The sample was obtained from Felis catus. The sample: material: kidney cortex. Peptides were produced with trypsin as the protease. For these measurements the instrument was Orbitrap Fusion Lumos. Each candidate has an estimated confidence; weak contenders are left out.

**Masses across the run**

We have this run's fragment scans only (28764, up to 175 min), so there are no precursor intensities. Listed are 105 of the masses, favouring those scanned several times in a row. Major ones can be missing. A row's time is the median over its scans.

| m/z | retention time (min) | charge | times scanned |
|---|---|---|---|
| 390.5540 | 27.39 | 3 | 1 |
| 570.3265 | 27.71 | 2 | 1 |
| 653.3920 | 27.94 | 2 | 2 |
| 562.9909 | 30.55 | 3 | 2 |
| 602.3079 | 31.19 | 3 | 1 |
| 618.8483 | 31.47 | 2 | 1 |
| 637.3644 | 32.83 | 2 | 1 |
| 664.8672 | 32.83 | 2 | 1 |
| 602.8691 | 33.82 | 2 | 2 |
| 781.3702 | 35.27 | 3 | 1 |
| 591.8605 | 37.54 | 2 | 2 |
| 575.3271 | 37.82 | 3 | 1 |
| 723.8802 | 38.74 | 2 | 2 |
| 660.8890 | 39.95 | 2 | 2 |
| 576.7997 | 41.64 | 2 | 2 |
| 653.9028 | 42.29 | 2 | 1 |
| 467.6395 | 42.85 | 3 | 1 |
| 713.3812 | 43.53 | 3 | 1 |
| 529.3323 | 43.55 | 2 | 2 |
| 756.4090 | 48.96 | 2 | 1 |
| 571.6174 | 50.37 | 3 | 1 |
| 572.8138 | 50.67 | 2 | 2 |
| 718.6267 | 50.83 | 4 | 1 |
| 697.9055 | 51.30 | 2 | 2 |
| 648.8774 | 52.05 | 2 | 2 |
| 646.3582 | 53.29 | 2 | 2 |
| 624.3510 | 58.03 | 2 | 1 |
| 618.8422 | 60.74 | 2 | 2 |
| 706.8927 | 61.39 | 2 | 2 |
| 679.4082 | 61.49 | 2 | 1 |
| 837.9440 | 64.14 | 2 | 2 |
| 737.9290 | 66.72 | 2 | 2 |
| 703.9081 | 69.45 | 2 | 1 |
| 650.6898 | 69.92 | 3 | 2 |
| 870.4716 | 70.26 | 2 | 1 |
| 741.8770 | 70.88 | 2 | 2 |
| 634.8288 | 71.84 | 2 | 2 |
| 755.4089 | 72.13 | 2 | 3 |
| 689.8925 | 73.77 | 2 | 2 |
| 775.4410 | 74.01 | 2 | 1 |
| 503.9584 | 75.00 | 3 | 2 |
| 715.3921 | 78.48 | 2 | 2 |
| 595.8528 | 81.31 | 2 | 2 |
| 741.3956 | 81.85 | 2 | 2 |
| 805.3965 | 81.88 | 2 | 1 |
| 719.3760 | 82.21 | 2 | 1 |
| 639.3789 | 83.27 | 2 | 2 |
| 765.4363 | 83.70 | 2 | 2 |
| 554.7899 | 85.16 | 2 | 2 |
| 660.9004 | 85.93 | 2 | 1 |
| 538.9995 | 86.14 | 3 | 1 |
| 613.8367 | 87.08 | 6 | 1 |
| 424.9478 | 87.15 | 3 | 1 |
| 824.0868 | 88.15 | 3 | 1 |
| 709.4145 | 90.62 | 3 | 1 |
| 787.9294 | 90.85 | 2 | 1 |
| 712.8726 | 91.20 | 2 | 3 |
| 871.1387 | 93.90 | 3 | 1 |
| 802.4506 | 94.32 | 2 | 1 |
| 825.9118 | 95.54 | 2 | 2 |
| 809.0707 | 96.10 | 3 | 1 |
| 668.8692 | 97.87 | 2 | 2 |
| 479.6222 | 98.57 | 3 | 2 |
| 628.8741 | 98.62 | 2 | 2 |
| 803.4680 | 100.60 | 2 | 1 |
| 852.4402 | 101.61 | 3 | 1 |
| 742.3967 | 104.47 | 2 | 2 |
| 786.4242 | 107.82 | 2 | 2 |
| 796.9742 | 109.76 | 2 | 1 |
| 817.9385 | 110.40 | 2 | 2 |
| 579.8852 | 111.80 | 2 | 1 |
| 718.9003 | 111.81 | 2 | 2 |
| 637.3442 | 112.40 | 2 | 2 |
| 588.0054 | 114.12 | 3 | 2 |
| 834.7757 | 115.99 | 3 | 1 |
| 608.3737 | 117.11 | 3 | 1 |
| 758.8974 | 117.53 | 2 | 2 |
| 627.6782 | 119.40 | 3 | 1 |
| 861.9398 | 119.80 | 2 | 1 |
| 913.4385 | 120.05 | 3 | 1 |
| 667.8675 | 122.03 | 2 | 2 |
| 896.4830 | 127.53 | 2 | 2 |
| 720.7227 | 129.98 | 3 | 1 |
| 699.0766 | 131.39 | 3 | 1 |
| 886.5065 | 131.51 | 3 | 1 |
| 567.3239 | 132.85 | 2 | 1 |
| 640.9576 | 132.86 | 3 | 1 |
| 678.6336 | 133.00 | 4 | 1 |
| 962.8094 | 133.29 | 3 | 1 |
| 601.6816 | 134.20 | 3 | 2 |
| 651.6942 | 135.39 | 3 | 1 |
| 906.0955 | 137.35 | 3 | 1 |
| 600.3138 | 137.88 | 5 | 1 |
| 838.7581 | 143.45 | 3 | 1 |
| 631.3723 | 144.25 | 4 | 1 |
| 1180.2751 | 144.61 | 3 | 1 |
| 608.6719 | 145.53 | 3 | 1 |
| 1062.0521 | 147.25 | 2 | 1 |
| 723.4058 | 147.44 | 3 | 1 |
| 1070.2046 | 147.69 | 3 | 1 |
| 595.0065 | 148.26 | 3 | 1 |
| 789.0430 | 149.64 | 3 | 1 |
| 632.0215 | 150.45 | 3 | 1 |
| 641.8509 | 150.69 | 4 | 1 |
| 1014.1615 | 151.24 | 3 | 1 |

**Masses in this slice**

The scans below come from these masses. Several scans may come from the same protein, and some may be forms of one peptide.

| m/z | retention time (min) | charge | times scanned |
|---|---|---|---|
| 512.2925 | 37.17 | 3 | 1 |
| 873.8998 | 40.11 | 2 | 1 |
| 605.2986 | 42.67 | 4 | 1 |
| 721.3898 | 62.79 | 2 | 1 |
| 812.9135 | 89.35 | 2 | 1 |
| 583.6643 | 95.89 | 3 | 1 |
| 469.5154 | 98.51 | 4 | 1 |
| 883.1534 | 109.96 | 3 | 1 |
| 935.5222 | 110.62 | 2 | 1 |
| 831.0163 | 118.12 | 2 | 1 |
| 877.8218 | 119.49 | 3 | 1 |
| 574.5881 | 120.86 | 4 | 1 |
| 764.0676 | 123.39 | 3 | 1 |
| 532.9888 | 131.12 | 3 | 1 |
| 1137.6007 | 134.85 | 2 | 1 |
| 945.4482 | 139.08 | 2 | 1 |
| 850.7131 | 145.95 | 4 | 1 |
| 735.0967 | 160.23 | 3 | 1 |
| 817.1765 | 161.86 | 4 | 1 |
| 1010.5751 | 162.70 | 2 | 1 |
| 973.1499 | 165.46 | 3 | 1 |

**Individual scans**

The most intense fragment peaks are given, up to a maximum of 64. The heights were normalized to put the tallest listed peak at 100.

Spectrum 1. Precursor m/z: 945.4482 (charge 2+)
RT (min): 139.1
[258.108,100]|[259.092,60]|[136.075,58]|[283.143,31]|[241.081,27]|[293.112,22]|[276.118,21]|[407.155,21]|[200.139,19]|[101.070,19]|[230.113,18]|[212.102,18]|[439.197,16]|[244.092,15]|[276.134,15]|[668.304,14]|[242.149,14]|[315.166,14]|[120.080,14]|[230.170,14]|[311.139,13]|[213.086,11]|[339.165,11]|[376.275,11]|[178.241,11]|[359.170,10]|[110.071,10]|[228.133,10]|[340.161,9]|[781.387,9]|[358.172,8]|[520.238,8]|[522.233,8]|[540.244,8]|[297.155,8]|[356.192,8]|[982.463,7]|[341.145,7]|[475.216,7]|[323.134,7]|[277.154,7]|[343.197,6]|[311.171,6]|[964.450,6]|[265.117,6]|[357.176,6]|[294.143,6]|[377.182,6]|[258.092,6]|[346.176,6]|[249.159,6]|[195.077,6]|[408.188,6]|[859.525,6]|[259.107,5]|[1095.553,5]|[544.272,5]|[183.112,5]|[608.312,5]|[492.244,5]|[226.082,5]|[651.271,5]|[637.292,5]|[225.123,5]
Proposed peptide: YFQTQINSLYENIQE (prob. 99%)
Peak identities: y2-H2O+ (258.11), y2-NH3+ (259.09), imm Y (136.08), a2+ (283.14), int YE (293.11), y2+ (276.12), int YEN (407.16), int IN-CO (200.14), imm Q (101.07), int QT (230.11), int QT-H2O (212.10), b3+ (439.20), int EN (244.09), int FQ (276.13), b5+ (668.30), int QI (242.15), int INS (315.17), imm F (120.08), b2+ (311.14), int ENI-H2O (339.17), int FQT-H2O (359.17), int IN (228.13), int QTQ-H2O (340.16), b6+ (781.39), int QTQ (358.17), int LYEN (520.24), b4-H2O+ (522.23), b4+ (540.24), int INS-H2O (297.16), int QIN (356.19), b8+ (982.46), int LY (277.15), int TQI (343.20), b8-H2O+ (964.45), int YE-CO (265.12), int ENI (357.18), int FQT (377.18), int LY-CO (249.16), b9+ (1095.55), int EN-H2O (226.08), b5-NH3+ (651.27)

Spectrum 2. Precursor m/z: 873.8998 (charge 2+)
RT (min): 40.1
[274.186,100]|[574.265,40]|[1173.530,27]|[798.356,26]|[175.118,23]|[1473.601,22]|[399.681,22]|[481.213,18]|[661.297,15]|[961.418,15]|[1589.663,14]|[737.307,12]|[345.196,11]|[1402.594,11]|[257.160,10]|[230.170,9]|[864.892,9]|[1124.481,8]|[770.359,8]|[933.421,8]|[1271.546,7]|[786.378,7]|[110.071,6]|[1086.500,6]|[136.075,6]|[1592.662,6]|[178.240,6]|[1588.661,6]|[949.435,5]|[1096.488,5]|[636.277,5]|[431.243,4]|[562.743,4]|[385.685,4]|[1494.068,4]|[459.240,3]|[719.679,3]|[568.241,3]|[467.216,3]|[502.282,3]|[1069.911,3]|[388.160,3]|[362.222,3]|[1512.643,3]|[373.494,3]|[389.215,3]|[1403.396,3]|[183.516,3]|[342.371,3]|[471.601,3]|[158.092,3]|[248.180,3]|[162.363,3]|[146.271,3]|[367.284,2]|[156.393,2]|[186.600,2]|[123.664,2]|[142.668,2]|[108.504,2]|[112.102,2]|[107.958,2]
Proposed peptide: (+229.16)-DNDSHYYFSDVR (prob. 99%)
Peak identities: y2+ (274.19), b3+ (574.27), y9+ (1173.53), b5+ (798.36), y1+ (175.12), b10+ (1473.60), b6++ (481.21), b4+ (661.30), b6+ (961.42), b10++ (737.31), b1+ (345.20), y11+ (1402.59), y2-NH3+ (257.16), cleaved tag (230.17), p-H2O++ (864.89), b7+ (1124.48), a5+ (770.36), a6+ (933.42), b8+ (1271.55), y6+ (786.38), imm H (110.07), y8+ (1086.50), imm Y (136.08), y7+ (949.44), a7+ (1096.49), b8++ (636.28), a2+ (431.24), b7++ (562.74), b2+ (459.24), int SHY (388.16), y3+ (389.22), y1-NH3+ (158.09)

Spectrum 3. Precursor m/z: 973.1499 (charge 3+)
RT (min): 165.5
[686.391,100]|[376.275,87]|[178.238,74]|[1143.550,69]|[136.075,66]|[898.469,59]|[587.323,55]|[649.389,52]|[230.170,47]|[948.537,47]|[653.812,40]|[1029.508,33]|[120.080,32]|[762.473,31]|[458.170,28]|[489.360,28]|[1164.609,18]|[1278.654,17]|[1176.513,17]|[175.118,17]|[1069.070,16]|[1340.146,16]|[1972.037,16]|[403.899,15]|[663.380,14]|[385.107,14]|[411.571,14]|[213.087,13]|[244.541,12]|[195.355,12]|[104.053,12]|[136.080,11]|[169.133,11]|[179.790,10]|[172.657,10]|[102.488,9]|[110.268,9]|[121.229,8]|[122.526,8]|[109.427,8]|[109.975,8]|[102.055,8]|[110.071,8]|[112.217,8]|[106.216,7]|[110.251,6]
Proposed peptide: (+229.16)-LEDVPDMNYFSVNSEGEIC(+57.02)IK(+229.16) (prob. 99%)
Peak identities: b4+ (686.39), y1+ (376.28), b8+ (1143.55), imm Y (136.08), b6+ (898.47), b3+ (587.32), y3+ (649.39), cleaved tag (230.17), y6+ (948.54), b7+ (1029.51), imm F (120.08), y4+ (762.47), int PDMN (458.17), y2+ (489.36), y8+ (1164.61), y9+ (1278.65), int PD (213.09), imm M (104.05), imm E (102.06)

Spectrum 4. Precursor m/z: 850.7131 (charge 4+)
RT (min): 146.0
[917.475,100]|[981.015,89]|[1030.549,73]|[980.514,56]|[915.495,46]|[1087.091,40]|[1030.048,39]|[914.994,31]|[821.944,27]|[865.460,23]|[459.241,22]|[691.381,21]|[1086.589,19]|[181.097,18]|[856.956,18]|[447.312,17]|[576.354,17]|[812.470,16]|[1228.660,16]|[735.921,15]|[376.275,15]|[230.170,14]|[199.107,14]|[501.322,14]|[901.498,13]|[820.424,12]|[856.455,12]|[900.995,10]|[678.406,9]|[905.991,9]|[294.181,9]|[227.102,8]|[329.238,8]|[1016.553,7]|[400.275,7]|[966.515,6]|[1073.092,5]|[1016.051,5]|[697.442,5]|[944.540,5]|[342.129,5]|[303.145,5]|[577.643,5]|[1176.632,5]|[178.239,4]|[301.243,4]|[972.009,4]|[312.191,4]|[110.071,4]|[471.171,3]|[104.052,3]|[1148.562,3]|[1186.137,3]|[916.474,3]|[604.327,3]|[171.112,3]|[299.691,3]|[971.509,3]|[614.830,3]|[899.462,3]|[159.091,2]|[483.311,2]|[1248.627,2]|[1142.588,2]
Proposed peptide: (+229.16)-VATPVDWK(+229.16)DGDSVMVLPTIPEDEAK(+229.16) (prob. 99%)
Peak identities: y6+ (917.48), b14++ isotope (981.02), b15++ isotope (1030.55), b14++ (980.51), b13++ isotope (915.50), b16++ isotope (1087.09), b15++ (1030.05), b13++ (914.99), b11++ (821.94), b12++ (865.46), y6++ (459.24), y4+ (691.38), b16++ (1086.59), int TP-H2O (181.10), b12-H2O++ isotope (856.96), y2+ (447.31), y3+ (576.35), b6+ (812.47), y9+ (1228.66), b9++ (735.92), y1+ (376.28), cleaved tag (230.17), int TP (199.11), b3+ (501.32), y5+ (820.42), b12-H2O++ (856.46), b8++ (678.41), b13-H2O++ (905.99), int LPT-H2O (294.18), int PE (227.10), b1+ (329.24), b2+ (400.28), b5+ (697.44), int PED (342.13), b18-H2O++ (1176.63), a1+ (301.24), b14-NH3++ (972.01), int LPT (312.19), int PEDE (471.17), imm M (104.05), int TP-CO (171.11), b14-H2O++ (971.51), y9++ (614.83), y6-H2O+ (899.46), imm W (159.09), b3-H2O+ (483.31)

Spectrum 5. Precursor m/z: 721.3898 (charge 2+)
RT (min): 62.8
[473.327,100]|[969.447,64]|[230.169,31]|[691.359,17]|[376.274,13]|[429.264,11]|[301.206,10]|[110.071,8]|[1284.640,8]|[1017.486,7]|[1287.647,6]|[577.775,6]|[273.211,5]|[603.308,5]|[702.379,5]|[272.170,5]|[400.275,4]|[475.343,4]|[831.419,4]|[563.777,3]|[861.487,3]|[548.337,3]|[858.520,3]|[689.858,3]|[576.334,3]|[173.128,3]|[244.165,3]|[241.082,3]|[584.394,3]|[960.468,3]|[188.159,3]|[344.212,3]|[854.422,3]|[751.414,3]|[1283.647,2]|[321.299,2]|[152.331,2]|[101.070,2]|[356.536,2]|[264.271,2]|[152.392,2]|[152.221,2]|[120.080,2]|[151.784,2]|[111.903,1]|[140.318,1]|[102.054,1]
Proposed peptide: (+229.16)-AQFDYDPK(+229.16) (prob. 99%)
Peak identities: y2+ (473.33), b6+ (969.45), cleaved tag (230.17), b4+ (691.36), y1+ (376.27), b2+ (429.26), b1+ (301.21), a1+ (273.21), a3+ (548.34), b3+ (576.33), b5+ (854.42), y4+ (751.41), imm Q (101.07), imm F (120.08)
Likely interfering peptide: (+229.16)-GNAMVEEGHFAAEDVK(+229.16) (3+), giving y2+ (475.34), b4+ (603.31), b5+ (702.38), b6+ (831.42), y6+ (861.49), b7+ (960.47), b8+ (1017.49)

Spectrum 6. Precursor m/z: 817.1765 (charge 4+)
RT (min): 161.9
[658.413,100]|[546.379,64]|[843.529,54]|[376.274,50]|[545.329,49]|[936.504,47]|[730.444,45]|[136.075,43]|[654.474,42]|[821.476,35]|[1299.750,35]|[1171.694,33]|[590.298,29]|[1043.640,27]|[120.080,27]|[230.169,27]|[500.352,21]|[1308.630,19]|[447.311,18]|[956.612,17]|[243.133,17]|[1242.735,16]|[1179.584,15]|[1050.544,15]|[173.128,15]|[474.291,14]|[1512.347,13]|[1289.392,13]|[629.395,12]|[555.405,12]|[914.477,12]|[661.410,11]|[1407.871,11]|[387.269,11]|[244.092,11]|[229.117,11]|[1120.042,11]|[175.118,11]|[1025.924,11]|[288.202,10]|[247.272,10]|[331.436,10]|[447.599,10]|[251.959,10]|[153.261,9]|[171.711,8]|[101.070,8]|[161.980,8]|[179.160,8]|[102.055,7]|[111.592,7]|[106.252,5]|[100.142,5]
Proposed peptide: (+229.16)-MIALYDNEEVGSESAQGAQSLLTELVLR (prob. 99%)
Peak identities: b4+ (658.41), y7+ (843.53), b3+ (545.33), b6+ (936.50), y6+ (730.44), imm Y (136.08), b5+ (821.48), y12+ (1299.75), y10+ (1171.69), y9+ (1043.64), cleaved tag (230.17), y4+ (500.35), b9+ (1308.63), y8+ (956.61), int EL (243.13), y11+ (1242.74), b8+ (1179.58), b7+ (1050.54), b2+ (474.29), y5+ (629.40), y3+ (387.27), int NE (244.09), int EV (229.12), y1+ (175.12), y2+ (288.20), imm Q (101.07), imm E (102.06)

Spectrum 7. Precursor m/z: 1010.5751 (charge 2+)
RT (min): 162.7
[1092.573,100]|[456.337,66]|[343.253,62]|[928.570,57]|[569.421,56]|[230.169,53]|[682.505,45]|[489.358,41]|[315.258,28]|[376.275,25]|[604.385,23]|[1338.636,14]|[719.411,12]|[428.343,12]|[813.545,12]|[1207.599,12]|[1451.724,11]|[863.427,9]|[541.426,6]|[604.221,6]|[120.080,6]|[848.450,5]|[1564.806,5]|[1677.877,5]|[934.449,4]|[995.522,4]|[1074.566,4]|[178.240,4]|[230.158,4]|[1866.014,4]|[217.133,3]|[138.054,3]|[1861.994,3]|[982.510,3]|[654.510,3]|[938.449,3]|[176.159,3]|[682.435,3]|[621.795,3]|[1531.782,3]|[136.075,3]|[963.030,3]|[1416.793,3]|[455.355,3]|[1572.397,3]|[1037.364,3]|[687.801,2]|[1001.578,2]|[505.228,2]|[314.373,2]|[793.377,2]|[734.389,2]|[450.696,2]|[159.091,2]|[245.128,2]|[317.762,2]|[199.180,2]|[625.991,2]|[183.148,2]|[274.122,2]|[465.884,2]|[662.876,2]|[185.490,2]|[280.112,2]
Proposed peptide: (+229.16)-LIILMDPFEDDLK(+229.16) (prob. 99%)
Peak identities: y7+ (1092.57), b2+ (456.34), b1+ (343.25), b6+ (928.57), b3+ (569.42), cleaved tag (230.17), b4+ (682.51), y2+ (489.36), a1+ (315.26), y1+ (376.28), y3+ (604.39), y9+ (1338.64), y4+ (719.41), a2+ (428.34), b5+ (813.55), y8+ (1207.60), y10+ (1451.72), a3+ (541.43), int PFEDD (604.22), imm F (120.08), y5+ (848.45), y11+ (1564.81), y12+ (1677.88), y6+ (995.52), y7-H2O+ (1074.57), int PF-CO (217.13), a4+ (654.51), b11+ (1531.78), int PF (245.13)

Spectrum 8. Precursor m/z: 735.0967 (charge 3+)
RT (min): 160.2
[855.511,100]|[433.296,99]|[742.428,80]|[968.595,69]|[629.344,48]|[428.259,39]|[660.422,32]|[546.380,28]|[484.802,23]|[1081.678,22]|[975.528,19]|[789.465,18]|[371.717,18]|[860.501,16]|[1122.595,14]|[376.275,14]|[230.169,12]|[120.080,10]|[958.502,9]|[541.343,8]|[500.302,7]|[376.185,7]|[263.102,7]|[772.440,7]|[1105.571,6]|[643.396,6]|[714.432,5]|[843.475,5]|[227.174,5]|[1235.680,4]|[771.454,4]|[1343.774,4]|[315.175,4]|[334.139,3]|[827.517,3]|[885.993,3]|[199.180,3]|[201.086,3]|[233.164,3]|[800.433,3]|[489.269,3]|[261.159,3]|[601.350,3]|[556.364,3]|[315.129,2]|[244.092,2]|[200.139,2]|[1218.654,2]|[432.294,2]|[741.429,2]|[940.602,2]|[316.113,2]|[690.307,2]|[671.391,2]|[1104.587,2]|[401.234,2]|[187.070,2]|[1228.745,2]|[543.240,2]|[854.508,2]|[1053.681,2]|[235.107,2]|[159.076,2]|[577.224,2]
Proposed peptide: (+229.16)-NGVEILLLFDAENLGK(+229.16) (prob. 99%)
Peak identities: b6+ (855.51), y2+ (433.30), b5+ (742.43), b7+ (968.60), b4+ (629.34), y4+ (660.42), y3+ (546.38), b8+ (1081.68), y7+ (975.53), y5+ (789.47), y6+ (860.50), y8+ (1122.60), y1+ (376.28), cleaved tag (230.17), imm F (120.08), y7-NH3+ (958.50), b3+ (500.30), int LFD (376.19), int FD (263.10), y5-NH3+ (772.44), y8-NH3+ (1105.57), y4-NH3+ (643.40), a5+ (714.43), y6-NH3+ (843.48), int IL (227.17), y9+ (1235.68), y5-H2O+ (771.45), b10+ (1343.77), int FDA (334.14), a6+ (827.52), int IL-CO (199.18), int AE (201.09), int LF-CO (233.16), int LLFD (489.27), int LF (261.16), a4+ (601.35), int AEN (315.13), int EN (244.09), y9-NH3+ (1218.65), a7+ (940.60), int DAE (316.11), y8-H2O+ (1104.59), b2+ (401.23), int DA (187.07), b9+ (1228.75), a8+ (1053.68), int FD-CO (235.11), int DA-CO (159.08)

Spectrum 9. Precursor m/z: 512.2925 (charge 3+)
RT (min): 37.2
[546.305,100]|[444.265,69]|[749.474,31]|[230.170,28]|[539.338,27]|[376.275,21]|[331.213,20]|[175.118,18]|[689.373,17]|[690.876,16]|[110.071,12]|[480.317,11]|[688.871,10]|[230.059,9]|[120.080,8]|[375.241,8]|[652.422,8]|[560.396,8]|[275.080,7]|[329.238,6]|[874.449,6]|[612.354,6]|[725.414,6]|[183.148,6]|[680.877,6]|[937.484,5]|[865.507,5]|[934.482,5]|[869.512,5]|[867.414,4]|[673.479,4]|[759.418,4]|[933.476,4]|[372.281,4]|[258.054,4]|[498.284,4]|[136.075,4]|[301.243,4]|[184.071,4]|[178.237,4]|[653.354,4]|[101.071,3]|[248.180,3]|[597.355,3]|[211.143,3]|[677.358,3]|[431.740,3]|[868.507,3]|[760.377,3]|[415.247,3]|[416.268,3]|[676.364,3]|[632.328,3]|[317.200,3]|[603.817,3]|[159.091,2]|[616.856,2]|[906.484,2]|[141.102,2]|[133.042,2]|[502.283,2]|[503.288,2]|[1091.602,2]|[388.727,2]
Proposed peptide: (+229.16)-VDPAFDK(+229.16)ER (prob. 99%)
Peak identities: y7++ (546.31), b2+ (444.27), cleaved tag (230.17), y3++ (331.21), y1+ (175.12), imm F (120.08), b1+ (329.24), b6+ (874.45), b4+ (612.35), b8++ (680.88), b5+ (759.42), a1+ (301.24), a2+ (416.27), y8++ (603.82), y5-NH3+ (906.48), y7+ (1091.60), y4++ (388.73)

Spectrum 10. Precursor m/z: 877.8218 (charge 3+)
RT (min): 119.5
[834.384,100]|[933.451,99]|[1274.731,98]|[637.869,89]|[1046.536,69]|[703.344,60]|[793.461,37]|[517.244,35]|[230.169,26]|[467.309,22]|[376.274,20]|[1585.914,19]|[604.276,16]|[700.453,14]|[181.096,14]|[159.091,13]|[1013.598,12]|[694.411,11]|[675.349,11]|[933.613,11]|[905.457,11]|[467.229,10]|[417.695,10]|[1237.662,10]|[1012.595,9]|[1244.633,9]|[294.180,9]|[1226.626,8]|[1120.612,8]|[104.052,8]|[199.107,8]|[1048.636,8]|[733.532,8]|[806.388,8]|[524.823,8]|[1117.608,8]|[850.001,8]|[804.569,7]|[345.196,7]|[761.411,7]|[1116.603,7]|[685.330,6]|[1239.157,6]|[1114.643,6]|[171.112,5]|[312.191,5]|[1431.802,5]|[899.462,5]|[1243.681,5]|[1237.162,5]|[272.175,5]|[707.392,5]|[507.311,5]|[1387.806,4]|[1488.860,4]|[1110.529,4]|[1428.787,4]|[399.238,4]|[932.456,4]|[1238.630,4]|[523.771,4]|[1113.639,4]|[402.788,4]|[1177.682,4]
Proposed peptide: (+229.16)-DGDSVMVLPTIPEDEAK(+229.16)K(+229.16) (prob. 99%)
Peak identities: b6+ (834.38), b7+ (933.45), y7+ (1274.73), y7++ (637.87), b8+ (1046.54), b5+ (703.34), y10++ (793.46), b3+ (517.24), cleaved tag (230.17), y4++ (467.31), y1+ (376.27), y10+ (1585.91), b4+ (604.28), int PT-H2O (181.10), y8++ (694.41), a5+ (675.35), y4+ (933.61), a7+ (905.46), b10+ (1244.63), int LPT-H2O (294.18), b10-H2O+ (1226.63), imm M (104.05), int PT (199.11), y5+ (1048.64), y2+ (733.53), a6+ (806.39), y5++ (524.82), y11++ (850.00), y3+ (804.57), b1+ (345.20), b5-H2O+ (685.33), int PT-CO (171.11), int LPT (312.19), int PEDEAK(+229.16) (899.46), y8+ (1387.81), y9+ (1488.86), y3++ (402.79), y6+ (1177.68)

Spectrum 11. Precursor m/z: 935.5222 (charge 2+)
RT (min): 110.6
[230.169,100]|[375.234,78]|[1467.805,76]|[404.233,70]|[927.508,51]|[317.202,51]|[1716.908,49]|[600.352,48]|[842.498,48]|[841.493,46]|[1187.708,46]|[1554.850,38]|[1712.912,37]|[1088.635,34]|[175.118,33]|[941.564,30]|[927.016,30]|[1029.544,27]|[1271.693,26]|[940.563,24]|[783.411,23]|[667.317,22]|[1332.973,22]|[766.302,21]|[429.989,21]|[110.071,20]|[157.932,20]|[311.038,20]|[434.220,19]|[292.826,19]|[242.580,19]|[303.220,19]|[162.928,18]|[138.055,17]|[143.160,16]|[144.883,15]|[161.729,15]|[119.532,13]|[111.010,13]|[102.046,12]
Proposed peptide: (+229.16)-SSPVLQVFVHGDSLR (prob. 99%)
Peak identities: cleaved tag (230.17), y3+ (375.23), b2+ (404.23), b1+ (317.20), b4+ (600.35), b6+ isotope (842.50), b6+ (841.49), y1+ (175.12), y9+ (1029.54), b7+ (940.56), y7+ (783.41), y6-NH3+ (667.32), imm H (110.07)

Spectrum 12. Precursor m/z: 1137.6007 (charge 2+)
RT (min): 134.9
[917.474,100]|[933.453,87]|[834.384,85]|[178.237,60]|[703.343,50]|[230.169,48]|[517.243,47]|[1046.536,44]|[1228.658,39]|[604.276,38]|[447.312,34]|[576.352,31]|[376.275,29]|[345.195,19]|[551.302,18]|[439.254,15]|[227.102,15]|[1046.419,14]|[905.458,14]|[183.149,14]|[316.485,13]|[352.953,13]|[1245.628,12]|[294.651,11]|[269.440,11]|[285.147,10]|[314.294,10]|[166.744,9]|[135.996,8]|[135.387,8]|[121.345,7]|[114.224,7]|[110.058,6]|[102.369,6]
Against scan 10, this peptide measures about 357.26 Da lighter. Shared peaks include that scan's b1+, b3+, b4+, b5+, b6+, b7+, b8+ and y1+. Shifted by that mass: that scan's y3+ to 447.31 (y2+ here), y4+ to 576.35 (y3+ here), y7+ to 917.47 (y6+ here), y10+ to 1228.66 (y9+ here).
Proposed peptide: (+229.16)-DGDSVMVLPTIPEDEAK(+229.16) (prob. 99%)
Peak identities: y6+ (917.47), b7+ (933.45), b6+ (834.38), b5+ (703.34), cleaved tag (230.17), b3+ (517.24), b8+ (1046.54), y9+ (1228.66), b4+ (604.28), y2+ (447.31), y3+ (576.35), y1+ (376.28), b1+ (345.20), int PE (227.10), a7+ (905.46)

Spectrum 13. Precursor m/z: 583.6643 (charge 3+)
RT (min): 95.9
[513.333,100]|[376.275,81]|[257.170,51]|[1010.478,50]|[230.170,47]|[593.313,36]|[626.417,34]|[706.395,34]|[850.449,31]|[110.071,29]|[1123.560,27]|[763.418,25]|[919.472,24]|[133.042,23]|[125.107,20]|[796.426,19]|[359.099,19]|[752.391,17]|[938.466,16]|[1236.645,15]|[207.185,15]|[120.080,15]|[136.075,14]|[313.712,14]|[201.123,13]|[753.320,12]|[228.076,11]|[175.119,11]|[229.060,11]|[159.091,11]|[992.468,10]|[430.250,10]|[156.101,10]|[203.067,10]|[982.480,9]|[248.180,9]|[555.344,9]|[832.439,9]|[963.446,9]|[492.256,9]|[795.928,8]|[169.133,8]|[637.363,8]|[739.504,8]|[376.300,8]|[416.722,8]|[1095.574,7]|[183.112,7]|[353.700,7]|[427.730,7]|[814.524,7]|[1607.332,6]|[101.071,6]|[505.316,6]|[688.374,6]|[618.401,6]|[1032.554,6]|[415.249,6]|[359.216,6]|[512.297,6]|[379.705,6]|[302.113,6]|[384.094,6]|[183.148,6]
Proposed peptide: (+229.16)-AEYLGSC(+57.02)LLHK(+229.16) (prob. 99%)
Peak identities: y2+ (513.33), y1+ (376.28), y2++ (257.17), b7+ (1010.48), cleaved tag (230.17), b3+ (593.31), y3+ (626.42), b4+ (706.40), b6+ (850.45), imm H (110.07), b8+ (1123.56), b5+ (763.42), imm C(cam) (133.04), b9+ (1236.65), imm Y (136.08), y3++ (313.71), b7-H2O+ (992.47), b2+ (430.25), a7+ (982.48), b6-H2O+ (832.44), y4+ (739.50), a8+ (1095.57)

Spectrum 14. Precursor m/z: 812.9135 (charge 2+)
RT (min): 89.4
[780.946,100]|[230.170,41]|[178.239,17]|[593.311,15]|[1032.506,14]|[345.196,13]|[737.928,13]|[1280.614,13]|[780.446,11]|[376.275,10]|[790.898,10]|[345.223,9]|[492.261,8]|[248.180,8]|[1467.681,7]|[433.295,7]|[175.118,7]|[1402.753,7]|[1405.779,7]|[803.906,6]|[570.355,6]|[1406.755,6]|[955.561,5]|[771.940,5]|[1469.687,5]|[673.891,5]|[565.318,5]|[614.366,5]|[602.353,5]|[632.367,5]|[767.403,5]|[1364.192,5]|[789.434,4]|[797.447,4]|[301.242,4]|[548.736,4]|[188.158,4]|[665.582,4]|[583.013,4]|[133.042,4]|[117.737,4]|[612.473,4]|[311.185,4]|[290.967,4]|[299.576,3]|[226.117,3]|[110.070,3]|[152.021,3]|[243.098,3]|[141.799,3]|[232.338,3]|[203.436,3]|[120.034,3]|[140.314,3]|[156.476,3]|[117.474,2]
Proposed peptide: (+229.16)-DFTPVC(+57.02)TTELGR (prob. 99%)
Peak identities: cleaved tag (230.17), b3+ (593.31), y9+ (1032.51), b1+ (345.20), b9+ (1280.61), y3+ (345.22), b2+ (492.26), y1+ (175.12), p-H2O++ (803.91), a3+ (565.32), b5+ (789.43), imm C(cam) (133.04)

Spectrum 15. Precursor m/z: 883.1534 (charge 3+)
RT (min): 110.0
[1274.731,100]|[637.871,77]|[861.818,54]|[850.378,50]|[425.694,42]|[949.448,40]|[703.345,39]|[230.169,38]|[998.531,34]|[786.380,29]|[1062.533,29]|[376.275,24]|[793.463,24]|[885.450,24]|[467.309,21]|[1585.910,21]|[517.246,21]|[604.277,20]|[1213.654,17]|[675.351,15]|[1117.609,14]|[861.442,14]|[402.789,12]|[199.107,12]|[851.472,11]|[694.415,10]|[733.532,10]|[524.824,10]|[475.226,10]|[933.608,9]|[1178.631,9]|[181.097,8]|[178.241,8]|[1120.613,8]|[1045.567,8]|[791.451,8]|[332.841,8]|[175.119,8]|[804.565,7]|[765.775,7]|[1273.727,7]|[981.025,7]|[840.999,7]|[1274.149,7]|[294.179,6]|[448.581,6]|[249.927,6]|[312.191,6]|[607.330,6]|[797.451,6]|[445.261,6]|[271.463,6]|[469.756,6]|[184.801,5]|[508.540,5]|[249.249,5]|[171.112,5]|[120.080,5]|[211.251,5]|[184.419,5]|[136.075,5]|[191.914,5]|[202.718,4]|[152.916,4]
Against scan 10, the neutral mass is about 15.99 Da heavier. Shared peaks include that scan's y4+, y4++, y5++, y7+, y7++, y8++, y10+ and y10++. Shifted by that mass: scan 10's b6+ to 850.38, b7+ to 949.45, b8+ to 1062.53.
Proposed peptide: (+229.16)-DGDSVM(+15.99)VLPTIPEDEAK(+229.16)K(+229.16) (prob. 99%)
Peak identities: y7+ (1274.73), y7++ (637.87), p-CH4SO+++ (861.82), b6+ (850.38), b7+ (949.45), b5+ (703.35), cleaved tag (230.17), b8-CH4SO+ (998.53), b6-CH4SO+ (786.38), b8+ (1062.53), y1+ (376.28), y10++ (793.46), b7-CH4SO+ (885.45), y4++ (467.31), y10+ (1585.91), b3+ (517.25), b4+ (604.28), a5+ (675.35), y3++ (402.79), int PT (199.11), y8++ (694.42), y2+ (733.53), y5++ (524.82), y4+ (933.61), int PT-H2O (181.10), y3+ (804.57), y11-H2O++ (841.00), int LPT-H2O (294.18), int LPT (312.19), int PT-CO (171.11)

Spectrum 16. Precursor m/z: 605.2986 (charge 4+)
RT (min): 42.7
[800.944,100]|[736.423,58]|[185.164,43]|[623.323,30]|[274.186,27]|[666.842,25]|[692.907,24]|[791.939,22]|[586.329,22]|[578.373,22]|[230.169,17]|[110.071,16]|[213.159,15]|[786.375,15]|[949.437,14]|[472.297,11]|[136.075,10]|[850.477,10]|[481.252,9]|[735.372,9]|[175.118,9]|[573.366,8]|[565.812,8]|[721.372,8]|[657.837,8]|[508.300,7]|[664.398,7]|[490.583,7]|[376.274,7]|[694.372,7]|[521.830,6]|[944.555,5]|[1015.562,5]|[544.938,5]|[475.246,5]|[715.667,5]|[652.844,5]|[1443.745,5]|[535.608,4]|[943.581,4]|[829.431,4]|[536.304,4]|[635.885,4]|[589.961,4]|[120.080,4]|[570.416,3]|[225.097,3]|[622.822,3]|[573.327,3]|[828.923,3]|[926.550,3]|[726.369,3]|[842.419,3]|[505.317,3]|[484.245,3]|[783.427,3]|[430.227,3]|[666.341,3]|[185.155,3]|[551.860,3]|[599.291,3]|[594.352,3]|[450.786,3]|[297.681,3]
Compared with scan 2, the neutral mass is about 671.38 Da heavier. The peaks in common include that scan's y1+, y2+, y6+ and y7+.
Proposed peptide: (+229.16)-GAGQK(+229.16)DN(+0.98)DSHYYFSDVR (prob. 98%)
Peak identities: y2+ (274.19), b9++ (666.84), cleaved tag (230.17), imm H (110.07), y6+ (786.38), y7+ (949.44), imm Y (136.08), b10++ (735.37), y1+ (175.12), b7++ (565.81), b9-H2O++ (657.84), b6++ (508.30), b10+++ (490.58), b11+++ (544.94), b15+++ (715.67), imm F (120.08), b10-H2O++ (726.37), b12+++ (599.29), b5++ (450.79)

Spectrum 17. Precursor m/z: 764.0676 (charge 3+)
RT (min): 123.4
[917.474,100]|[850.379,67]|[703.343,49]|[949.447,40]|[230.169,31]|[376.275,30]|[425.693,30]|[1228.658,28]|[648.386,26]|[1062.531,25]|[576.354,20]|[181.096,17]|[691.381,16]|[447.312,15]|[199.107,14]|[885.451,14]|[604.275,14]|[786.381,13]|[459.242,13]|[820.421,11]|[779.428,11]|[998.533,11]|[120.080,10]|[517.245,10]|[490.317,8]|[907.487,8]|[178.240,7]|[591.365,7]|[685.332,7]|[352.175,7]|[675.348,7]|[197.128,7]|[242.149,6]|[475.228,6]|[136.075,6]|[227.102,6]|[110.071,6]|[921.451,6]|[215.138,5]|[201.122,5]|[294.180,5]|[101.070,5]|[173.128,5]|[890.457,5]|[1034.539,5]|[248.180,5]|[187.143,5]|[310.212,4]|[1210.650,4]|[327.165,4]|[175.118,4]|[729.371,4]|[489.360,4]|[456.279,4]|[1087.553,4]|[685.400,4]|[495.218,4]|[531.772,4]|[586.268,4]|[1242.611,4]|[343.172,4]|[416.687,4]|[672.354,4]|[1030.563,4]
Relative to scan 12, the neutral mass is about 15.99 Da heavier. The peaks in common include that scan's b3+, b4+, b5+, y1+, y2+, y3+, y6+ and y9+. Shifted by that mass: that scan's b6+ to 850.38, b7+ to 949.45, b8+ to 1062.53.
Proposed peptide: (+229.16)-DGDSVM(+15.99)VLPTIPEDEAK(+229.16) (prob. 99%)
Peak identities: y6+ (917.47), b6+ (850.38), b5+ (703.34), b7+ (949.45), cleaved tag (230.17), y1+ (376.28), y9+ (1228.66), b8+ (1062.53), y3+ (576.35), int PT-H2O (181.10), y4+ (691.38), y2+ (447.31), int PT (199.11), b7-CH4SO+ (885.45), b4+ (604.28), b6-CH4SO+ (786.38), y6++ (459.24), y5+ (820.42), b8-CH4SO+ (998.53), b3+ (517.25), b5-H2O+ (685.33), a5+ (675.35), int TI-H2O (197.13), int PE (227.10), a7+ (921.45), int TI (215.14), a8+ (1034.54), int TI-CO (187.14), int VLP (310.21), y9-H2O+ (1210.65), b4-H2O+ (586.27), b10-H2O+ (1242.61), y7+ (1030.56)

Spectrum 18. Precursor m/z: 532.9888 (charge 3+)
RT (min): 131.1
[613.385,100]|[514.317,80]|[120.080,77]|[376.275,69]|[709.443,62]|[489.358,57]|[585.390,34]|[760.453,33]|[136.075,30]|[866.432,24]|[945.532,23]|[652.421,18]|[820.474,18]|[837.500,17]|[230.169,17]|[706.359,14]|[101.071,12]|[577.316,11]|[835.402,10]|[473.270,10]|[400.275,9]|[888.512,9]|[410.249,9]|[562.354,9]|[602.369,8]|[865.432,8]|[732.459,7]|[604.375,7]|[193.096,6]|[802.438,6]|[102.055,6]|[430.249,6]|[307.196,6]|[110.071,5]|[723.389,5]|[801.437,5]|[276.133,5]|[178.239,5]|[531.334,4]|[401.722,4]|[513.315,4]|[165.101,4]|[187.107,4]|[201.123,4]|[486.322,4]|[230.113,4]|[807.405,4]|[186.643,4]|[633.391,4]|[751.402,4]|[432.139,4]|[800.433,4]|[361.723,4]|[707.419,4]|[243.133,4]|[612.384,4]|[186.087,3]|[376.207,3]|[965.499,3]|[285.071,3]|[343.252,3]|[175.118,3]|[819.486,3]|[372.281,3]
Proposed peptide: (+229.16)-GINVFQGYLK(+229.16) (prob. 99%)
Peak identities: b4+ (613.39), b3+ (514.32), imm F (120.08), y1+ (376.28), y4+ (709.44), y2+ (489.36), a4+ (585.39), b5+ (760.45), imm Y (136.08), b7+ (945.53), y3+ (652.42), y5-NH3+ (820.47), y5+ (837.50), cleaved tag (230.17), imm Q (101.07), b2+ (400.28), b6+ (888.51), a5+ (732.46), int FQ (276.13), a3+ (486.32), int QG (186.09), a2+ (372.28)

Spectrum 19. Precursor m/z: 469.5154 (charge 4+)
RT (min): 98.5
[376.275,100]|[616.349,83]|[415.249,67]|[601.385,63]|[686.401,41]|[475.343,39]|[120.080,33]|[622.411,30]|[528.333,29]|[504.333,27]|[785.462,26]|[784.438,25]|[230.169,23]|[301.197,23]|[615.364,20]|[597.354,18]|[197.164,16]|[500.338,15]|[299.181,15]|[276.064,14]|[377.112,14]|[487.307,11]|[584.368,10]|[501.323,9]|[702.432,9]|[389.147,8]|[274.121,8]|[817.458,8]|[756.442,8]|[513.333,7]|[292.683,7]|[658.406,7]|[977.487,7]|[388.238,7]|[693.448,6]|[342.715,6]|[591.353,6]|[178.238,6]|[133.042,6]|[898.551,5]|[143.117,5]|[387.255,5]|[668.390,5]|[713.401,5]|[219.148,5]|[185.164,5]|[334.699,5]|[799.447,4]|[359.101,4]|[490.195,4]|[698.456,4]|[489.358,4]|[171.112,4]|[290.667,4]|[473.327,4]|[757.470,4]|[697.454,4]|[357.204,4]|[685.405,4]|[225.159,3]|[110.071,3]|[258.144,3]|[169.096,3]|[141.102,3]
Proposed peptide: (+229.16)-ANISAVIC(+57.02)DTPQK(+229.16) (prob. 99%)
Peak identities: y1+ (376.28), b2+ (415.25), y3+ (601.39), b5+ (686.40), b3+ (528.33), y2+ (504.33), b6+ (785.46), cleaved tag (230.17), y3++ (301.20), b4+ (615.36), b4-H2O+ (597.35), a3+ (500.34), int C(+57.02)D (276.06), int C(+57.02)DT (377.11), y2-NH3+ (487.31), y4+ (702.43), int IC(+57.02)D (389.15), int IC(+57.02) (274.12), y5+ (817.46), y3-NH3++ (292.68), a5+ (658.41), y6+ (977.49), y4-H2O++ (342.72), imm C(cam) (133.04), b7+ (898.55), int AV-CO (143.12), a2+ (387.26), b5-H2O+ (668.39), y5-H2O+ (799.45), int C(+57.02)DT-H2O (359.10), int IC(+57.02)DT (490.20), int AV (171.11), a6+ (757.47), y4-NH3+ (685.41), int SAV (258.14)

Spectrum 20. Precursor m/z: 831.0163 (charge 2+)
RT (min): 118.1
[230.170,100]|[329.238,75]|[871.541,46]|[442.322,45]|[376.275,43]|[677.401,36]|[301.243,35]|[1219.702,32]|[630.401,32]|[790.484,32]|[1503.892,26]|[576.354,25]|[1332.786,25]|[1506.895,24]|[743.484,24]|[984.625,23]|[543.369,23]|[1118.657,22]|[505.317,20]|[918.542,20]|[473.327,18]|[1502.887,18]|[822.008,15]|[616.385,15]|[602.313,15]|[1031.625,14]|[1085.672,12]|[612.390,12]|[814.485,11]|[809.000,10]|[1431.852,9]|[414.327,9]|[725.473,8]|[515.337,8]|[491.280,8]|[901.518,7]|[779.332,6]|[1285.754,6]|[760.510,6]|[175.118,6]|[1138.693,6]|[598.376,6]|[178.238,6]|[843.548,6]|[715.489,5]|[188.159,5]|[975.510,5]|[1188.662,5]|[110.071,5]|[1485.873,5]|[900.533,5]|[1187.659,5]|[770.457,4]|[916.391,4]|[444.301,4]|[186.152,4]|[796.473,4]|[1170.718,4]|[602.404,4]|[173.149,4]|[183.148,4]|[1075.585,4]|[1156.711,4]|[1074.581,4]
Proposed peptide: (+229.16)-VITSLQLTAEK(+229.16) (prob. 99%)
Peak identities: cleaved tag (230.17), b1+ (329.24), b6+ (871.54), b2+ (442.32), y1+ (376.28), y4+ (677.40), a1+ (301.24), y9+ (1219.70), b4+ (630.40), y5+ (790.48), y3+ (576.35), y10+ (1332.79), b5+ (743.48), b7+ (984.63), b3+ (543.37), y8+ (1118.66), y2+ (505.32), y6+ (918.54), p-H2O++ (822.01), y7+ (1031.63), b8+ (1085.67), b4-H2O+ (612.39), a2+ (414.33), b5-H2O+ (725.47), y6-NH3+ (901.52), b10+ (1285.75), b9-H2O+ (1138.69), a6+ (843.55), a5+ (715.49), y6-H2O+ (900.53), a4+ (602.40), b9+ (1156.71)

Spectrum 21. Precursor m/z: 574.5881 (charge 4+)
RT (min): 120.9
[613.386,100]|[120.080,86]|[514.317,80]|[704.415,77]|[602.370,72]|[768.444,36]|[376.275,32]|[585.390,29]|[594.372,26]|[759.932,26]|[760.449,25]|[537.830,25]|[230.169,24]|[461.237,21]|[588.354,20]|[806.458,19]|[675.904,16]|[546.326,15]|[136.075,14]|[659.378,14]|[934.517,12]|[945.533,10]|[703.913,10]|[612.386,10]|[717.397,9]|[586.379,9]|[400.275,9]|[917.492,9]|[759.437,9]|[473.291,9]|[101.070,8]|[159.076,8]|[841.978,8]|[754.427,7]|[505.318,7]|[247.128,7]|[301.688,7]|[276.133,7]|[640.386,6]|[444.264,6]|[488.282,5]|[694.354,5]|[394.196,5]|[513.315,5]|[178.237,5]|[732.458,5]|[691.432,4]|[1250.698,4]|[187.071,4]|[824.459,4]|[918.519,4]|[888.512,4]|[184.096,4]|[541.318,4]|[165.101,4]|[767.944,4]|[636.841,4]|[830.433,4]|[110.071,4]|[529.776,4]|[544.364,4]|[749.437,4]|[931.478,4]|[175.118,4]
Compared with scan 18, this peptide measures about 698.38 Da heavier. The peaks in common include scan 18's b2+, b3+, b4+, b5+, b6+, b7+ and y1+.
Proposed peptide: (+229.16)-GINVFQGYLK(+229.16)DPEK(+229.16) (prob. 99%)
Peak identities: b4+ (613.39), imm F (120.08), b3+ (514.32), y8++ (704.42), y3+ (602.37), y9++ (768.44), y1+ (376.28), a4+ (585.39), y6++ (594.37), y9-NH3++ (759.93), b5+ (760.45), y5++ (537.83), cleaved tag (230.17), y7++ (675.90), imm Y (136.08), b7+ (945.53), y4+ (717.40), b2+ (400.28), y9-H2O++ (759.44), int K(+229.16)D (473.29), imm Q (101.07), y10++ (841.98), y2+ (505.32), y3++ (301.69), int FQ (276.13), a5+ (732.46), int GYLK(+229.16) (691.43), b6+ (888.51), int YLK(+229.16)D (749.44)

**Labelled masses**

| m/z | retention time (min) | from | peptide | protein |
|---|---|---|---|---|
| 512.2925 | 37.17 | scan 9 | (+229.16)-VDPAFDK(+229.16)ER | TIMM44 |
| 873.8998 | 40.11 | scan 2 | (+229.16)-DNDSHYYFSDVR | ACSL5 |
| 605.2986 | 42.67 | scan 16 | (+229.16)-GAGQK(+229.16)DN(+0.98)DSHYYFSDVR | ACSL5 |
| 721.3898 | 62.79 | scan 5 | (+229.16)-AQFDYDPK(+229.16) | MPP1 |
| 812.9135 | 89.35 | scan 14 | (+229.16)-DFTPVC(+57.02)TTELGR | PRDX6 |
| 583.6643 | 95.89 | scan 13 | (+229.16)-AEYLGSC(+57.02)LLHK(+229.16) | ACSL5 |
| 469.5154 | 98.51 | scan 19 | (+229.16)-ANISAVIC(+57.02)DTPQK(+229.16) | ACSL5 |
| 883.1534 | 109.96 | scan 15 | (+229.16)-DGDSVM(+15.99)VLPTIPEDEAK(+229.16)K(+229.16) | PRDX6 |
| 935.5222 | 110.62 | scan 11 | (+229.16)-SSPVLQVFVHGDSLR | ACSL5 |
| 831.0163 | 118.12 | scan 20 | (+229.16)-VITSLQLTAEK(+229.16) | PRDX6 |
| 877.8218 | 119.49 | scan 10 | (+229.16)-DGDSVMVLPTIPEDEAK(+229.16)K(+229.16) | PRDX6 |
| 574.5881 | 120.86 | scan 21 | (+229.16)-GINVFQGYLK(+229.16)DPEK(+229.16) | ACSL5 |
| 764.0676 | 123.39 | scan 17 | (+229.16)-DGDSVM(+15.99)VLPTIPEDEAK(+229.16) | PRDX6 |
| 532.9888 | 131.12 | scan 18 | (+229.16)-GINVFQGYLK(+229.16) | ACSL5 |
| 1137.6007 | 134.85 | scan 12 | (+229.16)-DGDSVMVLPTIPEDEAK(+229.16) | PRDX6 |
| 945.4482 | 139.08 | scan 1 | YFQTQINSLYENIQE | ACSL5 |
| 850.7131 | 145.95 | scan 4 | (+229.16)-VATPVDWK(+229.16)DGDSVMVLPTIPEDEAK(+229.16) | PRDX6 |
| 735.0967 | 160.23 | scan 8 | (+229.16)-NGVEILLLFDAENLGK(+229.16) | ACSL5 |
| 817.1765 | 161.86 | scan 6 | (+229.16)-MIALYDNEEVGSESAQGAQSLLTELVLR | DNPEP |
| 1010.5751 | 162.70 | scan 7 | (+229.16)-LIILMDPFEDDLK(+229.16) | ACSL5 |
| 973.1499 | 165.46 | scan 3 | (+229.16)-LEDVPDMNYFSVNSEGEIC(+57.02)IK(+229.16) | ACSL5 |

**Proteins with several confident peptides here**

- Scans 1, 2, 3, 7, 8, 11, 13, 16, 18, 19 and 21: 11 peptides of Long-chain-fatty-acid--CoA ligase (ACSL5, A0ABI7W132). These scans cover residues 112-128, 168-178, 231-243, 261-273, 279-294, 529-563, 618-632 and 722-736 of its 736 residues.
- Scans 4, 10, 12, 14, 15, 17 and 20: 5 peptides of Peroxiredoxin-6 (PRDX6, A0ABI7WE97). These scans cover residues 64-75, 185-195 and 197-222 of its 246 residues.